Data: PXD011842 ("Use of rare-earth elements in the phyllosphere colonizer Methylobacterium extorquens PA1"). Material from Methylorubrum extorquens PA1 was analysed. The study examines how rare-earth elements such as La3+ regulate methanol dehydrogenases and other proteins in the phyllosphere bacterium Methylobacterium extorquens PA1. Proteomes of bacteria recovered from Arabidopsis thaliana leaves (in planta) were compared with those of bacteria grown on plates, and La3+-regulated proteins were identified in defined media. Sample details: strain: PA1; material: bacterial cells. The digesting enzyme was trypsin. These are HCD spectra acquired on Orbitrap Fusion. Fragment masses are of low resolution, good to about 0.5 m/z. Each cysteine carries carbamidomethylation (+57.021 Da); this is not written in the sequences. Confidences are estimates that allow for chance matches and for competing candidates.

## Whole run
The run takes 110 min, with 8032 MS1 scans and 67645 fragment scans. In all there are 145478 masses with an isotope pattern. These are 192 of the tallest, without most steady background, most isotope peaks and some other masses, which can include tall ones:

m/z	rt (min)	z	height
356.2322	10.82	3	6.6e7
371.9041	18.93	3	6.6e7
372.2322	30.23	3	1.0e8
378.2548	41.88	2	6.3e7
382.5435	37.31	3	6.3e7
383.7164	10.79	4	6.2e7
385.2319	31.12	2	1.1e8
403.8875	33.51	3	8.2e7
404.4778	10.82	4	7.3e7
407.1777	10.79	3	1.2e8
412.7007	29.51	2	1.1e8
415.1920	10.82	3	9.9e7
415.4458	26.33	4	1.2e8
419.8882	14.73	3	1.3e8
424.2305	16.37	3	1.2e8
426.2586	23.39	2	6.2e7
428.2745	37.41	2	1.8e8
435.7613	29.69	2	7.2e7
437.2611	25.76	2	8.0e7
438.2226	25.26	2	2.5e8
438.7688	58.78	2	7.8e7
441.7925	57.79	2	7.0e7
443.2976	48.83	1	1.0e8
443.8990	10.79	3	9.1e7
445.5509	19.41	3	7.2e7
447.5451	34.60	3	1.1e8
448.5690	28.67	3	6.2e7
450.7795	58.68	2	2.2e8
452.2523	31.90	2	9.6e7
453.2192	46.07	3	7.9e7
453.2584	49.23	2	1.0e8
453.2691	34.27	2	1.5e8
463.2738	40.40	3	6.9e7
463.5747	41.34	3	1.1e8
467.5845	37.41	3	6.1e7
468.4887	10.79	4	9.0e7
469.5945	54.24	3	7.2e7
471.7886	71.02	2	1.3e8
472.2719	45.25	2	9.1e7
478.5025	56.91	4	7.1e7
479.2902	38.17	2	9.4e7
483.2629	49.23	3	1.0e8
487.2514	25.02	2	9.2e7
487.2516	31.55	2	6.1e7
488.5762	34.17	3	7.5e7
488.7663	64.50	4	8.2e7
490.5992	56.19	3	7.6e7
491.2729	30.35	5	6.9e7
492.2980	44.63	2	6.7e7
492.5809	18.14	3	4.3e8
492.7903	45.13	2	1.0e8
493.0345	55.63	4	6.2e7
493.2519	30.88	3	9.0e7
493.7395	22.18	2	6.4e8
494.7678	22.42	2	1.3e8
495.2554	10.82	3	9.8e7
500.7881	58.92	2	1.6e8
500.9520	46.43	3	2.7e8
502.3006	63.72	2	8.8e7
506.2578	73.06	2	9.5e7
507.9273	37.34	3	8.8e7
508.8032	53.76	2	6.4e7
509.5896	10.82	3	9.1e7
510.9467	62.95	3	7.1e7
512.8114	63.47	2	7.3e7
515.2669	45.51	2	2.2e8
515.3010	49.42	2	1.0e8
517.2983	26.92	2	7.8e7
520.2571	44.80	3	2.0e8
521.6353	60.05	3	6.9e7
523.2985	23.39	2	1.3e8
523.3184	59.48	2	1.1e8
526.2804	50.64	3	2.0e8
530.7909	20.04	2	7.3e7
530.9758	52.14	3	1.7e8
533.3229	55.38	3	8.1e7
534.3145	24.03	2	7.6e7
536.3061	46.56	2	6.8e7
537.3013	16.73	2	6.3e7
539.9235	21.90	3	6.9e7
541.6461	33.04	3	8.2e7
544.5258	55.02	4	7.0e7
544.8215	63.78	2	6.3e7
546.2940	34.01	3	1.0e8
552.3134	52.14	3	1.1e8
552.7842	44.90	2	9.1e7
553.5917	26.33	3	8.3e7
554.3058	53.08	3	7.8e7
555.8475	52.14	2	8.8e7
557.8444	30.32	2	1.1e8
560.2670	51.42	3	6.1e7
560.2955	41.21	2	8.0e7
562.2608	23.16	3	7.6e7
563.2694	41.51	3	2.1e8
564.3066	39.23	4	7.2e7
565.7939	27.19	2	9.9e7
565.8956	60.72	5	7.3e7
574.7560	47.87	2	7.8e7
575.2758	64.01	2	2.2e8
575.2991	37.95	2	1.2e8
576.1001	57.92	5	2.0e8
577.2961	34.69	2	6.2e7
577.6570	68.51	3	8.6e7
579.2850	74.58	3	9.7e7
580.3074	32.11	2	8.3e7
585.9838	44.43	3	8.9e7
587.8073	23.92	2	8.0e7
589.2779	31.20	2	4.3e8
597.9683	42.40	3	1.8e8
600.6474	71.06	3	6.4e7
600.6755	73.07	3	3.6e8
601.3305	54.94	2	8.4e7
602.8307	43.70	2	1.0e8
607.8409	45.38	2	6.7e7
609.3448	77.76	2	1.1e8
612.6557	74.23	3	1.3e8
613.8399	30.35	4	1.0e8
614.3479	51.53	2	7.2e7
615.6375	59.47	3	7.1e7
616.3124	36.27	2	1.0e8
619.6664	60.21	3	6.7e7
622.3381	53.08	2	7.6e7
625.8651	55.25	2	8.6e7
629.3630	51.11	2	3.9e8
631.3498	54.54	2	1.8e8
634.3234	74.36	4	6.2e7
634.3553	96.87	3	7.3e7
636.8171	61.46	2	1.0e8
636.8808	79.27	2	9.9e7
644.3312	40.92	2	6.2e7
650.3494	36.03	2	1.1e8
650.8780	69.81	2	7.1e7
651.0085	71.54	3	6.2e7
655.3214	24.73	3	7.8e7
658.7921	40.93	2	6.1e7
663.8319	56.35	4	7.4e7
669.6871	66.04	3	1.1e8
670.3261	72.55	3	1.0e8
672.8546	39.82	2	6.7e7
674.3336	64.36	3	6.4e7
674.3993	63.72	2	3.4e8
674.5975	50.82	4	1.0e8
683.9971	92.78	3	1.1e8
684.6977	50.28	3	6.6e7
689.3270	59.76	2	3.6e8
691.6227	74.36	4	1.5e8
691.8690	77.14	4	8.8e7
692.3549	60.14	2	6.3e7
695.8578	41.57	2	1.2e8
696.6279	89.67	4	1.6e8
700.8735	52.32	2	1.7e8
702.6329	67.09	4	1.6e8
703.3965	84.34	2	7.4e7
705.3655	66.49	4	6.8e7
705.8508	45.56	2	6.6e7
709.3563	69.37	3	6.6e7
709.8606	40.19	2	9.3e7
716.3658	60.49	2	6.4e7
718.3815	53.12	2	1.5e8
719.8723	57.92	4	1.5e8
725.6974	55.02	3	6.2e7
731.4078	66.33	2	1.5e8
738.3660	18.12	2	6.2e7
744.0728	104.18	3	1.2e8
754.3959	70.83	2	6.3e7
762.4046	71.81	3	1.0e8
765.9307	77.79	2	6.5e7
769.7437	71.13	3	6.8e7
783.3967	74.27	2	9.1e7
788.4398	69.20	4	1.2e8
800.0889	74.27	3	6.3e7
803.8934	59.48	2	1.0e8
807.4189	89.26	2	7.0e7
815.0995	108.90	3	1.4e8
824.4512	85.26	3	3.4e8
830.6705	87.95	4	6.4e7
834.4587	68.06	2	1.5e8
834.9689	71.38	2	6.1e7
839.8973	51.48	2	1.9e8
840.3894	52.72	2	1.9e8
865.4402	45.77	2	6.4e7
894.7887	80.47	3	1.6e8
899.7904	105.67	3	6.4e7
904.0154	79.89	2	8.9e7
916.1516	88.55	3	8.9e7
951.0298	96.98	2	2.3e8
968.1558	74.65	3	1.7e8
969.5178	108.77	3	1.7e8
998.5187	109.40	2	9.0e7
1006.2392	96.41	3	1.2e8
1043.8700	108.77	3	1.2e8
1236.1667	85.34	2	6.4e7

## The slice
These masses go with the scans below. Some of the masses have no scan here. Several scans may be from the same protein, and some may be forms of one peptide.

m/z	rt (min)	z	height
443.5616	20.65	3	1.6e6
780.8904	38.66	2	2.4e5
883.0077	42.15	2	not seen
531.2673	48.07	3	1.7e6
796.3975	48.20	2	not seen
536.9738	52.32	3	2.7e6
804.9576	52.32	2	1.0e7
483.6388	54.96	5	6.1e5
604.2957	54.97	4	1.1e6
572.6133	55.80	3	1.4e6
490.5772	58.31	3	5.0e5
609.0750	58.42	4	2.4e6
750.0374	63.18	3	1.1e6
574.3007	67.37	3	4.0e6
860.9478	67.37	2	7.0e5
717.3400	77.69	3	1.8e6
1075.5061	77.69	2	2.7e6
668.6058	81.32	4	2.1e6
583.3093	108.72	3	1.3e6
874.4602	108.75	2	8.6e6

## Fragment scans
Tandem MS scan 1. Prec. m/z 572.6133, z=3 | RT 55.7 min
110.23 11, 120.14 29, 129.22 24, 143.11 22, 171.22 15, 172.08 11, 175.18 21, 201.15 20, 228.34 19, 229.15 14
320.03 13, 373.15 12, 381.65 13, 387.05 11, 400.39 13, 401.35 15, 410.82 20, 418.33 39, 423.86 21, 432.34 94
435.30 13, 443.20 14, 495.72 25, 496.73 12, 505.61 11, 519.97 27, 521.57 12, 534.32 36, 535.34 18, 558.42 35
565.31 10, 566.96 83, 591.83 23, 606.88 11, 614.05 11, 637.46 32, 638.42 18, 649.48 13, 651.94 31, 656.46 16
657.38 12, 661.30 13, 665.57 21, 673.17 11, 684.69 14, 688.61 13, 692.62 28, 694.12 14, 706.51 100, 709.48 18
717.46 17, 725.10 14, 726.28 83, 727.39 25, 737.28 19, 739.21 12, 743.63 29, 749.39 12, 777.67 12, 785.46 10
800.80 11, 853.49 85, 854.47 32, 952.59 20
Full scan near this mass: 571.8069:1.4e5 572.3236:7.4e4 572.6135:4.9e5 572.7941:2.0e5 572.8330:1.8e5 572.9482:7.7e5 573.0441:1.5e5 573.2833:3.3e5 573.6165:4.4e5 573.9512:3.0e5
Interpreted peaks: none made
Peptide call: no reliable match

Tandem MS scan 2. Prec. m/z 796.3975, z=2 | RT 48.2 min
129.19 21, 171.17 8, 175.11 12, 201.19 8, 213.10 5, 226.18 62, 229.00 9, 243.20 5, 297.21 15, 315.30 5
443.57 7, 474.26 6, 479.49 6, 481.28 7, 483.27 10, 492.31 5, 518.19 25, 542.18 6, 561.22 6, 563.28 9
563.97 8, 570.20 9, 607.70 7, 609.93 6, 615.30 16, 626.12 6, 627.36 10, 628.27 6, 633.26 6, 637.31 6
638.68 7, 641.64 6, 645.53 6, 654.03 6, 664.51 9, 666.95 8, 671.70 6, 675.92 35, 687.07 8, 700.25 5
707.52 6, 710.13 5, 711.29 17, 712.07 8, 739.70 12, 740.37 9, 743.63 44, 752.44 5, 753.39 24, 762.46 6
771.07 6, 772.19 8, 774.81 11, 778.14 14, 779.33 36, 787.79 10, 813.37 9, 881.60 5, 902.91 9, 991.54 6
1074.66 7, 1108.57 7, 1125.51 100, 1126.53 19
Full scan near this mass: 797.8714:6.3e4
Interpreted peaks: 175.11 [y1 +R]; 518.19 [y5]; 633.26 [y6 +D]; 1125.51 [y10]; 563.28 [y10 2+]; 627.36 [y11 2+ +K]; 675.92 [y12 2+ +P]; 739.70 [y14 2+ +GA]; 171.17 [b2 +LG]; 1074.66 [b10]; 615.30 [y6-H2O]; 1108.57 [y10-NH3]; 711.29 [b7 or y13 2+]; 1126.53 [y10 iso1]
Peptide call: LGAPKPFTFDGNGDR (secure, 99%)
Protein: Sulfite reductase [NADPH] hemoprotein beta-component (cysI, A9W4X6, Methylorubrum extorquens)

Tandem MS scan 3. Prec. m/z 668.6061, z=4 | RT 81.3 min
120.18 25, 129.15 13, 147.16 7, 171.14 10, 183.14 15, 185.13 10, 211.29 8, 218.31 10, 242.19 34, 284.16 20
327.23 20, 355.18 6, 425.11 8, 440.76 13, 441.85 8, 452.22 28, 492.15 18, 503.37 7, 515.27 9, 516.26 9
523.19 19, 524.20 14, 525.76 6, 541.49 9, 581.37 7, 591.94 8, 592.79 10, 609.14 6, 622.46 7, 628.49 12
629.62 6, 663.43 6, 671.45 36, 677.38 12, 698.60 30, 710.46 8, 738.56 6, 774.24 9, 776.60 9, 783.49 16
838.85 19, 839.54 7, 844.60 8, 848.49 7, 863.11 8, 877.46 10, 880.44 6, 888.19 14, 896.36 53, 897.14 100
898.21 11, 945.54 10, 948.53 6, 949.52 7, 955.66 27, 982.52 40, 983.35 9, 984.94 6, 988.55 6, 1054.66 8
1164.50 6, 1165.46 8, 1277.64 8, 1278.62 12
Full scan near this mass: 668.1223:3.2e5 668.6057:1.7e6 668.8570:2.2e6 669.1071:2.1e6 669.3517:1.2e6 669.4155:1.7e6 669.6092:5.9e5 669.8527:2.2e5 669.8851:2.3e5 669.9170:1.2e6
Interpreted peaks: 147.16 [y1 +K]; 218.31 [y2 +A]; 452.22 [y4 +AY]; 523.19 [y5 +A]; 783.49 [y7 +LF]; 880.44 [y8 +P]; 440.76 [y8 2+]; 503.37 [y14 3+]; 677.38 [b5]; 776.60 [b6 +V]; 877.46 [b7 +T]; 1164.50 [b10 +ASE]; 1277.64 [b11 +I]; 838.85 [b15 2+]; 896.36 [b16 2+ +D]; 129.15 [y1-H2O]; 120.18 [imm(F)]
Peptide call: LYREDVTASEIKGTLDPLFAAYAK (secure, 99%)
Protein: Sulfite reductase [NADPH] hemoprotein beta-component (cysI, A9W4X6, Methylorubrum extorquens)

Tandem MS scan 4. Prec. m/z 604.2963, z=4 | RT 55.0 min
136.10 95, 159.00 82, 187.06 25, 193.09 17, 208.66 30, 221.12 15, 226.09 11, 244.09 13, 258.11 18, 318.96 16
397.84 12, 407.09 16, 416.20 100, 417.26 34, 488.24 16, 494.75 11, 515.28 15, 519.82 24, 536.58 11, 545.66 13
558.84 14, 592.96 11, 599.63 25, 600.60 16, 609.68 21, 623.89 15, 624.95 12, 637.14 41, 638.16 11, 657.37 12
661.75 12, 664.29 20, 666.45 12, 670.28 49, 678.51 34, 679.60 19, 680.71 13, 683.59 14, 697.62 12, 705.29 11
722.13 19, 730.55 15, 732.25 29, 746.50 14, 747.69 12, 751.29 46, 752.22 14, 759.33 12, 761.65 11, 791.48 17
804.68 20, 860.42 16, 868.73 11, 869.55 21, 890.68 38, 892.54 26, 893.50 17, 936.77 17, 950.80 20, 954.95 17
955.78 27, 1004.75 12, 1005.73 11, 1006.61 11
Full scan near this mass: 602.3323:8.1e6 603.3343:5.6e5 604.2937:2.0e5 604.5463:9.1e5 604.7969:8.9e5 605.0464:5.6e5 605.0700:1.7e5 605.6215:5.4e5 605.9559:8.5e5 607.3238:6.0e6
Interpreted peaks: 416.20 [y4]; 208.66 [y4 2+]; 515.28 [y5 +V]; 678.51 [y6 +Y]; 791.48 [y7 +L]; 892.54 [y8 +T]; 804.68 [y14 2+]; 890.68 [y16 2+ +GD]; 954.95 [y17 2+ +E]; 1004.75 [y18 2+ +V]; 670.28 [y18 3+]; 751.29 [y20 3+ +GW]; 221.12 [b2 +YG]; 407.09 [b3 +W]; 705.29 [b12 2+]; 950.80 [b16 2+]; 488.24 [b4-H2O]; 193.09 [a2]; 637.14 [b11 2+ or y17 3+]; 136.10 [imm(Y)]; 159.00 [imm(W)]; 417.26 [y4 iso1]; 679.60 [y6 iso1]; 893.50 [y8 iso1]
Peptide call: YGWVEGDDGRHHLTLYVPSGR (secure, 99%)
Protein: Sulfite reductase [NADPH] hemoprotein beta-component (cysI, A9W4X6, Methylorubrum extorquens)

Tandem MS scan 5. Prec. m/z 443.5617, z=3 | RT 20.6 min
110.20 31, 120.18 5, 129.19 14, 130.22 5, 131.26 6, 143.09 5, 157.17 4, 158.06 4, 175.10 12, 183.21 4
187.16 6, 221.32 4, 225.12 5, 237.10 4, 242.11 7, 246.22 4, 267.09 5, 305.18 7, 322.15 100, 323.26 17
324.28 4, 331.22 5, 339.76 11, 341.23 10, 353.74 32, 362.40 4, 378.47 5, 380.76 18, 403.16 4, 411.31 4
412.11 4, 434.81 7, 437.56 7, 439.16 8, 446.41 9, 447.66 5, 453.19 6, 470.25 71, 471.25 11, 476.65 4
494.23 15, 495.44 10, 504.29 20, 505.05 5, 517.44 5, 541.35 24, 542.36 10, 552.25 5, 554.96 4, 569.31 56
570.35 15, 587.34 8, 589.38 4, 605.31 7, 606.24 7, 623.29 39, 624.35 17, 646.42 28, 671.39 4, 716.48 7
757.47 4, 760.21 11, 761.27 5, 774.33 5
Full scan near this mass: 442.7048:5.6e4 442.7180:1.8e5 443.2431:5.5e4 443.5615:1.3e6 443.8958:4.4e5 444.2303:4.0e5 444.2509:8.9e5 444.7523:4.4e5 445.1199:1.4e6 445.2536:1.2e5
Interpreted peaks: 175.10 [y1 +R]; 322.15 [y2 +F]; 494.23 [y4 +GD]; 623.29 [y5 +E]; 760.21 [y6 +H]; 380.76 [y6 2+]; 341.23 [b3 +RIA]; 470.25 [b4 +E]; 569.31 [b5 +V]; 353.74 [b6 2+ +H]; 504.29 [b9 2+ +EGD]; 158.06 [y1-NH3]; 305.18 [y2-NH3]; 453.19 [b4-NH3]; 129.19 [a1]; 110.20 [imm(H)]; 120.18 [imm(F)]; 471.25 [b4 iso1]; 570.35 [b5 iso1]; 624.35 [y5 iso1]; 761.27 [y6 iso1]
Peptide call: RIAEVHEGDFR (secure, 99%)
Protein: Sulfite reductase [NADPH] hemoprotein beta-component (cysI, A9W4X6, Methylorubrum extorquens)

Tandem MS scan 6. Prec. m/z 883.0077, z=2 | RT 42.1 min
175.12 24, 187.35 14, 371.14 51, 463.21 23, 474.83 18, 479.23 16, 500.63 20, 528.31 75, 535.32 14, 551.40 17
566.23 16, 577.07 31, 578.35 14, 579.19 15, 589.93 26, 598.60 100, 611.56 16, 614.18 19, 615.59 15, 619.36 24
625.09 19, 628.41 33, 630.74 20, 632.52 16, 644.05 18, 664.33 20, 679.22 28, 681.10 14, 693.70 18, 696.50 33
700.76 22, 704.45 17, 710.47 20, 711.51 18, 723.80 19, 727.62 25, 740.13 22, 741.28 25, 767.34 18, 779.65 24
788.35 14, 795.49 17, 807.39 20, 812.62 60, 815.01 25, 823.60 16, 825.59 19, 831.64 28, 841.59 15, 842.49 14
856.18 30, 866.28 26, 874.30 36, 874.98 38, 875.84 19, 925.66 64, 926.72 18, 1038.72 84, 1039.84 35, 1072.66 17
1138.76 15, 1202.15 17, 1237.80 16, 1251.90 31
Interpreted peaks: 175.12 [y1 +R]; 528.31 [y5]; 741.28 [y7 +NV]; 812.62 [y8 +A]; 925.66 [y9 +I]; 1038.72 [y10 +I]; 1251.90 [y12 +NV]; 628.41 [b6]; 727.62 [b7 +V]; 1138.76 [b11]; 1237.80 [b12 +V]; 795.49 [y8-NH3]; 611.56 [b6-NH3]; 710.47 [b7-NH3]; 823.60 [b8-NH3]; 187.35 [a2]; 874.30 [prec-H2O 2+]; 874.98 [prec-NH3 2+]; 926.72 [y9 iso1]; 1039.84 [y10 iso1]
Peptide call: LTGNQNVIIANVPAGKR (secure, 99%)
Protein: Sulfite reductase [NADPH] hemoprotein beta-component (cysI, A9W4X6, Methylorubrum extorquens)

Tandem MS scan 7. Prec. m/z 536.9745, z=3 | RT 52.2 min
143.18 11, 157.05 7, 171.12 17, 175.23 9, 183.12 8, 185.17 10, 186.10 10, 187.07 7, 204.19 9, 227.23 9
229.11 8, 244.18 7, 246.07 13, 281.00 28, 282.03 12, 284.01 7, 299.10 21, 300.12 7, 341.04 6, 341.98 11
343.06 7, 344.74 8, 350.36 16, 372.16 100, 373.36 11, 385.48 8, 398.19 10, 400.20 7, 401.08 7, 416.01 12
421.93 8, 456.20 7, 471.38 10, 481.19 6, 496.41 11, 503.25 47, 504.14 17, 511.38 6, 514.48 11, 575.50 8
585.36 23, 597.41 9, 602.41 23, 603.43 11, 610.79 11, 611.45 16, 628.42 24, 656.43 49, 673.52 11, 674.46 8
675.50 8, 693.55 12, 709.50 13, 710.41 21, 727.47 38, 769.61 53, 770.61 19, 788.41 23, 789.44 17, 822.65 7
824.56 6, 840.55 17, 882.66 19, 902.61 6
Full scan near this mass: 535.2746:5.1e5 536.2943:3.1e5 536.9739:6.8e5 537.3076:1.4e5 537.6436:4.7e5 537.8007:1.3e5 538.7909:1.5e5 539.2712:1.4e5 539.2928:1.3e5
Against scan 6, this peptide measures about 156.10 Da lighter. Recurring here: scan 6's b6 and b7. Shifted by that mass: that scan's y5 to 372.16 (y4 here), y7 to 585.36 (y6 here), y8 to 656.43 (y7 here), y9 to 769.61 (y8 here), y10 to 882.66 (y9 here).
Interpreted peaks: 204.19 [y2 +GK]; 372.16 [y4 +PA]; 471.38 [y5 +V]; 585.36 [y6 +N]; 656.43 [y7 +A]; 769.61 [y8 +I]; 385.48 [y8 2+]; 882.66 [y9 +I]; 514.48 [b5]; 628.42 [b6 +N]; 727.47 [b7 +V]; 840.55 [b8 +I]; 710.41 [b7-NH3]; 244.18 [a3]; 373.36 [y4 iso1]; 770.61 [y8 iso1]
Peptide call: LTGNQNVIIANVPAGK (secure, 99%)
Protein: Sulfite reductase [NADPH] hemoprotein beta-component (cysI, A9W4X6, Methylorubrum extorquens)

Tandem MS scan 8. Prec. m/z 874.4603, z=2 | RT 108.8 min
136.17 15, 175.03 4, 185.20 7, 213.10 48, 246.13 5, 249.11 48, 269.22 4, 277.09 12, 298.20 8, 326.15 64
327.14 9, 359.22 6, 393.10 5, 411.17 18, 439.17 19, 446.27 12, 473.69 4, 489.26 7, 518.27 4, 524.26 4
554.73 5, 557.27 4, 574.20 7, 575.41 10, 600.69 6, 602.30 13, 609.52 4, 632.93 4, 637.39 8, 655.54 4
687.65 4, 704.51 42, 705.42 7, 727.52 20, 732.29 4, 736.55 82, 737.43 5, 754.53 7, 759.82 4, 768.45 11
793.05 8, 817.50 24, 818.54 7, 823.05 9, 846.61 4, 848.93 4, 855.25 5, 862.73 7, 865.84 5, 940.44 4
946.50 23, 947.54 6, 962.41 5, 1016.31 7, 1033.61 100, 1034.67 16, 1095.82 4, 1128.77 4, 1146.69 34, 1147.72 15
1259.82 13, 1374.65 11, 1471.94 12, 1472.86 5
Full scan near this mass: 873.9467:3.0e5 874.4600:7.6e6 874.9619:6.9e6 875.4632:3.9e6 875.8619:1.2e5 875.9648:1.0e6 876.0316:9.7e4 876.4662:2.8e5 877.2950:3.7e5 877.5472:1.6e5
Interpreted peaks: 175.03 [y1 +R]; 246.13 [y2 +A]; 359.22 [y3 +L]; 446.27 [y4 +S]; 575.41 [y5 +E]; 704.51 [y6 +E]; 817.50 [y7 +L]; 946.50 [y8 +E]; 1033.61 [y9 +S]; 1146.69 [y10 +L]; 1259.82 [y11 +L]; 1374.65 [y12 +D]; 1471.94 [y13 +P]; 736.55 [y13 2+]; 793.05 [y14 2+ +L]; 277.09 [b2 +YL]; 489.26 [b4 +PD]; 602.30 [b5 +L]; 557.27 [y5-H2O]; 1128.77 [y10-H2O]; 727.52 [y13-H2O 2+]; 249.11 [a2]; 705.42 [y6 iso1]; 818.54 [y7 iso1]; 947.54 [y8 iso1]; 1034.67 [y9 iso1]; 1147.72 [y10 iso1]; 1472.86 [y13 iso1]
Peptide call: YLPDLLSELEESLAR (secure, 99%)
Protein: Sulfite reductase [NADPH] hemoprotein beta-component (cysI, A9W4X6, Methylorubrum extorquens)

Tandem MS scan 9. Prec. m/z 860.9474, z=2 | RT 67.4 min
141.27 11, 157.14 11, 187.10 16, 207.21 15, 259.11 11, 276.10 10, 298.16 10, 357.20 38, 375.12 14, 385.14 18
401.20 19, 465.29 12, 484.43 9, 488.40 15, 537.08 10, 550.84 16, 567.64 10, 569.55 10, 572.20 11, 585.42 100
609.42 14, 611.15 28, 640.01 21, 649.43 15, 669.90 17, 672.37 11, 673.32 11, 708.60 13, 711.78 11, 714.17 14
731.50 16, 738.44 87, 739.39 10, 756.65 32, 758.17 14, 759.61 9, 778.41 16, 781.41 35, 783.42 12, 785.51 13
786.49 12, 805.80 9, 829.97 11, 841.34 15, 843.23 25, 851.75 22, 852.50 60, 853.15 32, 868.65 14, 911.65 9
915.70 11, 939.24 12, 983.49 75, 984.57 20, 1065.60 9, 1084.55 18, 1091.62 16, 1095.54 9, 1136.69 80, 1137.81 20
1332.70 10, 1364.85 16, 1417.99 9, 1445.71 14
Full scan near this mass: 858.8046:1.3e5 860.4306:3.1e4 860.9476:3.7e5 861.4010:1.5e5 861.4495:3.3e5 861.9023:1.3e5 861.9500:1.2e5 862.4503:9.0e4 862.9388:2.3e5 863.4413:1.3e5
Interpreted peaks: 276.10 [y2 +TR]; 609.42 [y5 +YGL]; 738.44 [y6 +E]; 1065.60 [y9 +LVD]; 1136.69 [y10 +A]; 1364.85 [y12 +ID]; 357.20 [b3 +RAE]; 585.42 [b5 +ID]; 868.65 [b8 +ALV]; 983.49 [b9 +D]; 1332.70 [b12 +EYG]; 1445.71 [b13 +L]; 157.14 [y1-H2O]; 259.11 [y2-NH3]; 1095.54 [b10-NH3]; 739.39 [y6 iso1]; 984.57 [b9 iso1]; 1137.81 [y10 iso1]
Peptide call: RAEIDALVDEYGLTR (secure, 99%)
Protein: Sulfite reductase [NADPH] hemoprotein beta-component (cysI, A9W4X6, Methylorubrum extorquens)

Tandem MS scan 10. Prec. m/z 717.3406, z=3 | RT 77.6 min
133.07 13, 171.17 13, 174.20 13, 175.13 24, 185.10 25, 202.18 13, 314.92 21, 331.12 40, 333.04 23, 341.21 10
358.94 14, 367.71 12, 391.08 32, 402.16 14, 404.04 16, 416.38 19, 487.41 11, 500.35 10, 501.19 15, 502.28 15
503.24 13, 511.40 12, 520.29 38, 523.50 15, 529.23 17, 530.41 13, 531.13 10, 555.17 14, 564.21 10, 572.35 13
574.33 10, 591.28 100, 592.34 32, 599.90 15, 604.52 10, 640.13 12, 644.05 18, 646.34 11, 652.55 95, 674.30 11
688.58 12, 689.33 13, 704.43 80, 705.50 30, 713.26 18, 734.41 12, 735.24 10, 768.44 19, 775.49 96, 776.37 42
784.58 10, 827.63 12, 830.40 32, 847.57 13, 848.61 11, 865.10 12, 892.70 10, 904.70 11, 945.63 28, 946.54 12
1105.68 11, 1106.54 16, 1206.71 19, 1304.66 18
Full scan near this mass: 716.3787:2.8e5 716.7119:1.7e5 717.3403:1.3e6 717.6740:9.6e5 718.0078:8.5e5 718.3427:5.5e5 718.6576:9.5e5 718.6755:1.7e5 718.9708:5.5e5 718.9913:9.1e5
Interpreted peaks: 175.13 [y1 +R]; 391.08 [y3 +SE]; 520.29 [y4 +E]; 591.28 [y5 +A]; 704.43 [y6 +L]; 775.49 [y7 +A]; 945.63 [y9 +GL]; 1105.68 [y10 +C]; 1206.71 [y11 +T]; 652.55 [y12 2+ +P]; 202.18 [b2 +NS]; 333.04 [b3 +M]; 404.04 [b4 +A]; 564.21 [b5 +C]; 734.41 [b7 +VA]; 847.57 [b8 +L]; 523.50 [b10 2+ +PT]; 688.58 [b13 2+ +CGL]; 502.28 [y4-H2O]; 574.33 [y5-NH3]; 185.10 [b2-NH3]; 646.34 [b6-NH3]; 830.40 [b8-NH3]; 174.20 [a2]; 592.34 [y5 iso1]; 705.50 [y6 iso1]; 776.37 [y7 iso1]; 946.54 [y9 iso1]
Peptide call: NSMACVALPTCGLALAESER (secure, 99%)
Protein: Sulfite reductase [NADPH] hemoprotein beta-component (cysI, A9W4X6, Methylorubrum extorquens)

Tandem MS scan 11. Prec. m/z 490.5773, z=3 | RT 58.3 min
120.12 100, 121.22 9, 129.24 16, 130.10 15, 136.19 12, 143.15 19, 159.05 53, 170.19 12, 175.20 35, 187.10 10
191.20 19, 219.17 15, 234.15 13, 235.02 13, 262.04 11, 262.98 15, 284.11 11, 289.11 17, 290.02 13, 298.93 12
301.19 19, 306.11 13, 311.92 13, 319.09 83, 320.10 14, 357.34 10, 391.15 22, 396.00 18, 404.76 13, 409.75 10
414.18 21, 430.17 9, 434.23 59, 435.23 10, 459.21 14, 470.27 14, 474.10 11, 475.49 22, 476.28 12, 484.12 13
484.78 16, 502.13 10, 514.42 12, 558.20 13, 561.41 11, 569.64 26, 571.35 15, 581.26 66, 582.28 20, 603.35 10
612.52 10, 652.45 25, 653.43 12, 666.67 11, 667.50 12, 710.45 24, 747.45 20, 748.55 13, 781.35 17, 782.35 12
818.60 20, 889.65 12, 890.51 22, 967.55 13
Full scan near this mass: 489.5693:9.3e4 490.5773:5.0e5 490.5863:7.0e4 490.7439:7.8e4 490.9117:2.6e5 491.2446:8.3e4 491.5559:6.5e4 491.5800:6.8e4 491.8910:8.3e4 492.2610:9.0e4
Interpreted peaks: 175.20 [y1 +R]; 262.04 [y2 +S]; 319.09 [y3 +G]; 434.23 [y4 +D]; 581.26 [y5 +F]; 652.45 [y6 +A]; 301.19 [b2 +YH]; 414.18 [b3 +L]; 747.45 [b6 +YLG]; 818.60 [b7 +A]; 409.75 [b7 2+]; 889.65 [b8 +A]; 484.78 [prec-H2O 3+]; 120.12 [imm(F)]; 136.19 [imm(Y)]; 435.23 [y4 iso1]; 582.28 [y5 iso1]; 653.43 [y6 iso1]
Peptide call: YHLYLGAAFDGSR (secure, 99%)
Protein: Sulfite reductase [NADPH] hemoprotein beta-component (cysI, A9W4X6, Methylorubrum extorquens)

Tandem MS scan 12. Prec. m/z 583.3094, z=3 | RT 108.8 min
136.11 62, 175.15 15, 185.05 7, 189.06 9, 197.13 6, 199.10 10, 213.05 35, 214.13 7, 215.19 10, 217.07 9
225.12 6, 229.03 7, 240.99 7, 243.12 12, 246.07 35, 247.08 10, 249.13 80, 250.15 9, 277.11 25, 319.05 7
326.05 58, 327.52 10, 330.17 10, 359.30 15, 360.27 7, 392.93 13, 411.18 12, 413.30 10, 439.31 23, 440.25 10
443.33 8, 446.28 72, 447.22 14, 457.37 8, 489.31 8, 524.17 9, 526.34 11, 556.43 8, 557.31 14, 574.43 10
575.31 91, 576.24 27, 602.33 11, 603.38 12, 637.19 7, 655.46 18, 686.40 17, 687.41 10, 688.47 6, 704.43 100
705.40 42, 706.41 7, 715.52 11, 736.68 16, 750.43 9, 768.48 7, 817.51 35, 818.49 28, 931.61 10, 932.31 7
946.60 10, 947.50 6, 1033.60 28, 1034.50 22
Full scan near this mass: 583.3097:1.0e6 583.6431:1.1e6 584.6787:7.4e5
Same neutral mass as scan 8, at another charge and at about the same time. Recurring here: that scan's y3, y4, y5, y6, y7, y8, y9 and y13 2+.
Interpreted peaks: 175.15 [y1 +R]; 246.07 [y2 +A]; 359.30 [y3 +L]; 446.28 [y4 +S]; 575.31 [y5 +E]; 704.43 [y6 +E]; 817.51 [y7 +L]; 946.60 [y8 +E]; 1033.60 [y9 +S]; 736.68 [y13 2+]; 277.11 [b2 +YL]; 489.31 [b4 +PD]; 602.33 [b5 +L]; 715.52 [b6 +L]; 931.61 [b8 +SE]; 557.31 [y5-H2O]; 392.93 [b7-H2O 2+]; 457.37 [b8-H2O 2+]; 249.13 [a2]; 686.40 [y6-H2O or b12-H2O 2+]; 136.11 [imm(Y)]; 447.22 [y4 iso1]; 576.24 [y5 iso1]; 705.40 [y6 iso1]; 947.50 [y8 iso1]; 1034.50 [y9 iso1]
Peptide call: YLPDLLSELEESLAR (secure, 99%)
Protein: Sulfite reductase [NADPH] hemoprotein beta-component (cysI, A9W4X6, Methylorubrum extorquens)

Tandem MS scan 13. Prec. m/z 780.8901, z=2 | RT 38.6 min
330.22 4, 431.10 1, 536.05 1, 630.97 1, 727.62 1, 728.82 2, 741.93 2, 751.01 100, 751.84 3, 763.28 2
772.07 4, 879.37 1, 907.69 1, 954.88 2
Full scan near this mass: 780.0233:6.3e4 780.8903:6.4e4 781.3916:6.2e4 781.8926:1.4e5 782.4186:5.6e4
Interpreted peaks: none made
Peptide call: no confident match

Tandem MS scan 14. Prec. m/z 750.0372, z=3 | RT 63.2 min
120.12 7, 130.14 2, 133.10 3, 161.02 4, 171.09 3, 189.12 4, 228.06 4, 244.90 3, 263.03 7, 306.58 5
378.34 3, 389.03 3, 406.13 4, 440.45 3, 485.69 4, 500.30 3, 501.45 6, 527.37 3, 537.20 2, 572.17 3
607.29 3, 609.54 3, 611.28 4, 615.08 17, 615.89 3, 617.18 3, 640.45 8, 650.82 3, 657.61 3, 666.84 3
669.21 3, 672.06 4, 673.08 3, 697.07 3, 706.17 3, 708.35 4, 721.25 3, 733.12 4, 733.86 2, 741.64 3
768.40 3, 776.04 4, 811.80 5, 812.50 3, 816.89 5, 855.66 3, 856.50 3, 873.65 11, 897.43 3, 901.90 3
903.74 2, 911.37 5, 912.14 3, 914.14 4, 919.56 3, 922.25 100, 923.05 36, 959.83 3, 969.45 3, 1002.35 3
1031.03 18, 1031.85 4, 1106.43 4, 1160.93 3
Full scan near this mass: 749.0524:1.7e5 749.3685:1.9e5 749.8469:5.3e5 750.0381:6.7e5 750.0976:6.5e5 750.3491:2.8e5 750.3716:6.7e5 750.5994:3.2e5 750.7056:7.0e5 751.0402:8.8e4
Interpreted peaks: 501.45 [y5]; 873.65 [y16 2+]; 922.25 [y17 2+ +P]; 615.08 [y17 3+]; 189.12 [b2 +ST]; 406.13 [b4 +GC]; 617.18 [b6 +PN]; 812.50 [y8-H2O]; 171.09 [b2-H2O]; 161.02 [a2]; 120.12 [imm(F)]
Peptide call: STGCPNGCARPFISEIGLVGR (probable, 90%)
Protein: Sulfite reductase [NADPH] hemoprotein beta-component (cysI, A9W4X6, Methylorubrum extorquens)

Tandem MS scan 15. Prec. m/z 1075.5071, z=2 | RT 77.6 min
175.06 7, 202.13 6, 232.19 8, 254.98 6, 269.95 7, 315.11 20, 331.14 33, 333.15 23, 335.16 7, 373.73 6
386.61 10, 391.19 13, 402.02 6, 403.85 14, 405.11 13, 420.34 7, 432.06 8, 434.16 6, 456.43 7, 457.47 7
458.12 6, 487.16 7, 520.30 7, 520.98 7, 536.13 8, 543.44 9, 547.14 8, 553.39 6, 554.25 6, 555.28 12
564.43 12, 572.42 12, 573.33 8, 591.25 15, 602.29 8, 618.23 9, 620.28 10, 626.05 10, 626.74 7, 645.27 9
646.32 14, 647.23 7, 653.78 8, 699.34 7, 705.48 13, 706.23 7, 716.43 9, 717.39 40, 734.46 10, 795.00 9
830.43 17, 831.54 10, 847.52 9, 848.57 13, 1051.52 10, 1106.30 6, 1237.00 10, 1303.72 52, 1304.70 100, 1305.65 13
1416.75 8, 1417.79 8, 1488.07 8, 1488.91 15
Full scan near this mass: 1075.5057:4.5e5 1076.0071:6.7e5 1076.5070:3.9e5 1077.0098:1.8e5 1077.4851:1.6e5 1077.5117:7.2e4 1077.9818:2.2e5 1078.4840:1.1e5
Same neutral mass as scan 10, at another charge and at about the same time. Shared peaks include that scan's b3, b5, b7, b8, y1, y3, y4 and y5.
Interpreted peaks: 175.06 [y1 +R]; 391.19 [y3 +SE]; 520.30 [y4 +E]; 591.25 [y5 +A]; 553.39 [y10 2+]; 1303.72 [y12 +PT]; 1416.75 [y13 +L]; 202.13 [b2 +NS]; 333.15 [b3 +M]; 564.43 [b5 +AC]; 734.46 [b7 +VA]; 847.52 [b8 +L]; 315.11 [b3-H2O]; 547.14 [b5-NH3]; 645.27 [b6-H2O]; 646.32 [b6-NH3]; 716.43 [b7-H2O]; 717.39 [b7-NH3]; 830.43 [b8-NH3]; 536.13 [a5]; 706.23 [a7]; 647.23 [b6-NH3 iso1]; 831.54 [b8-NH3 iso1]; 1417.79 [y13 iso1]
Peptide call: NSMACVALPTCGLALAESER (secure, 99%)
Protein: Sulfite reductase [NADPH] hemoprotein beta-component (cysI, A9W4X6, Methylorubrum extorquens)

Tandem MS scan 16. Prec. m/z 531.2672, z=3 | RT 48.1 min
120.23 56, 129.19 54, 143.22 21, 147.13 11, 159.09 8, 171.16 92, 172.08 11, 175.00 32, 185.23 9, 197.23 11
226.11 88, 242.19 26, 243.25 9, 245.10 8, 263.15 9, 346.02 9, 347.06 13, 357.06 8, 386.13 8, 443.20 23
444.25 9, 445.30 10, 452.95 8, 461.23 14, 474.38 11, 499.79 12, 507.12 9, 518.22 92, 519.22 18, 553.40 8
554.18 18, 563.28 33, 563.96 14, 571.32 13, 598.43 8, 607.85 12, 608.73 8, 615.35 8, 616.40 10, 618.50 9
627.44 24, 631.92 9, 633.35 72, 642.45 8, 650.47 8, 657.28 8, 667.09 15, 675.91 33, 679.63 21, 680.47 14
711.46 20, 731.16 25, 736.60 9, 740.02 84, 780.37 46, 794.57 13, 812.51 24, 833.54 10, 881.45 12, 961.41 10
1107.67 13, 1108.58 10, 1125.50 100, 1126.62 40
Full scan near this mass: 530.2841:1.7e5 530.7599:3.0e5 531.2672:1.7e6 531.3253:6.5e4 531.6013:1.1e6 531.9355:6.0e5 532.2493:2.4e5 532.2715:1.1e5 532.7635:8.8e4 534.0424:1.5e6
The same neutral mass as scan 2, at another charge and at about the same time. The peaks in common include that scan's y1, y5, y6, y10, y10 2+, y11 2+, y12 2+ and y14 2+.
Interpreted peaks: 175.00 [y1 +R]; 461.23 [y4 +NGD]; 518.22 [y5 +G]; 633.35 [y6 +D]; 780.37 [y7 +F]; 881.45 [y8 +T]; 1125.50 [y10 +PF]; 563.28 [y10 2+]; 627.44 [y11 2+ +K]; 675.91 [y12 2+ +P]; 740.02 [y14 2+ +GA]; 171.16 [b2 +LG]; 242.19 [b3 +A]; 812.51 [b8]; 443.20 [y4-H2O]; 615.35 [y6-H2O]; 618.50 [y11-H2O 2+]; 143.22 [a2]; 711.46 [b7 or y13 2+]; 120.23 [imm(F)]; 519.22 [y5 iso1]; 1126.62 [y10 iso1]
Peptide call: LGAPKPFTFDGNGDR (secure, 99%)
Protein: Sulfite reductase [NADPH] hemoprotein beta-component (cysI, A9W4X6, Methylorubrum extorquens)

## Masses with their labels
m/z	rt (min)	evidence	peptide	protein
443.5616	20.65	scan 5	RIAEVHEGDFR	cysI
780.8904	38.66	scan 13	unknown	-
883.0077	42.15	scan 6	LTGNQNVIIANVPAGKR	cysI
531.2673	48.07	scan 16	LGAPKPFTFDGNGDR	cysI
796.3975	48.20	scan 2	LGAPKPFTFDGNGDR	cysI
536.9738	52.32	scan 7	LTGNQNVIIANVPAGK	cysI
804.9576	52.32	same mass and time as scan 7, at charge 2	LTGNQNVIIANVPAGK	cysI
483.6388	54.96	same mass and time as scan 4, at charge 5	YGWVEGDDGRHHLTLYVPSGR	cysI
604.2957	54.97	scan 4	YGWVEGDDGRHHLTLYVPSGR	cysI
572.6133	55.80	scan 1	unknown	-
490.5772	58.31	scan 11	YHLYLGAAFDGSR	cysI
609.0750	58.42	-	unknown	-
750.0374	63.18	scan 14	STGCPNGCARPFISEIGLVGR	cysI
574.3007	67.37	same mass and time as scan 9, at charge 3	RAEIDALVDEYGLTR	cysI
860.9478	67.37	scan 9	RAEIDALVDEYGLTR	cysI
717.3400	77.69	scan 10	NSMACVALPTCGLALAESER	cysI
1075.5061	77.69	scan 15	NSMACVALPTCGLALAESER	cysI
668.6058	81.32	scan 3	LYREDVTASEIKGTLDPLFAAYAK	cysI
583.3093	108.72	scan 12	YLPDLLSELEESLAR	cysI
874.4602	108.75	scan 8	YLPDLLSELEESLAR	cysI

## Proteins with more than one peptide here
- Scans 2, 3, 4, 5, 6, 7, 8, 9, 10, 11, 12, 14, 15 and 16: 11 peptides of Sulfite reductase [NADPH] hemoprotein beta-component (cysI, A9W4X6, Methylorubrum extorquens). These scans cover residues 365-400, 416-457, 465-499, 511-531, 536-548 and 552-575 of its 612 residues.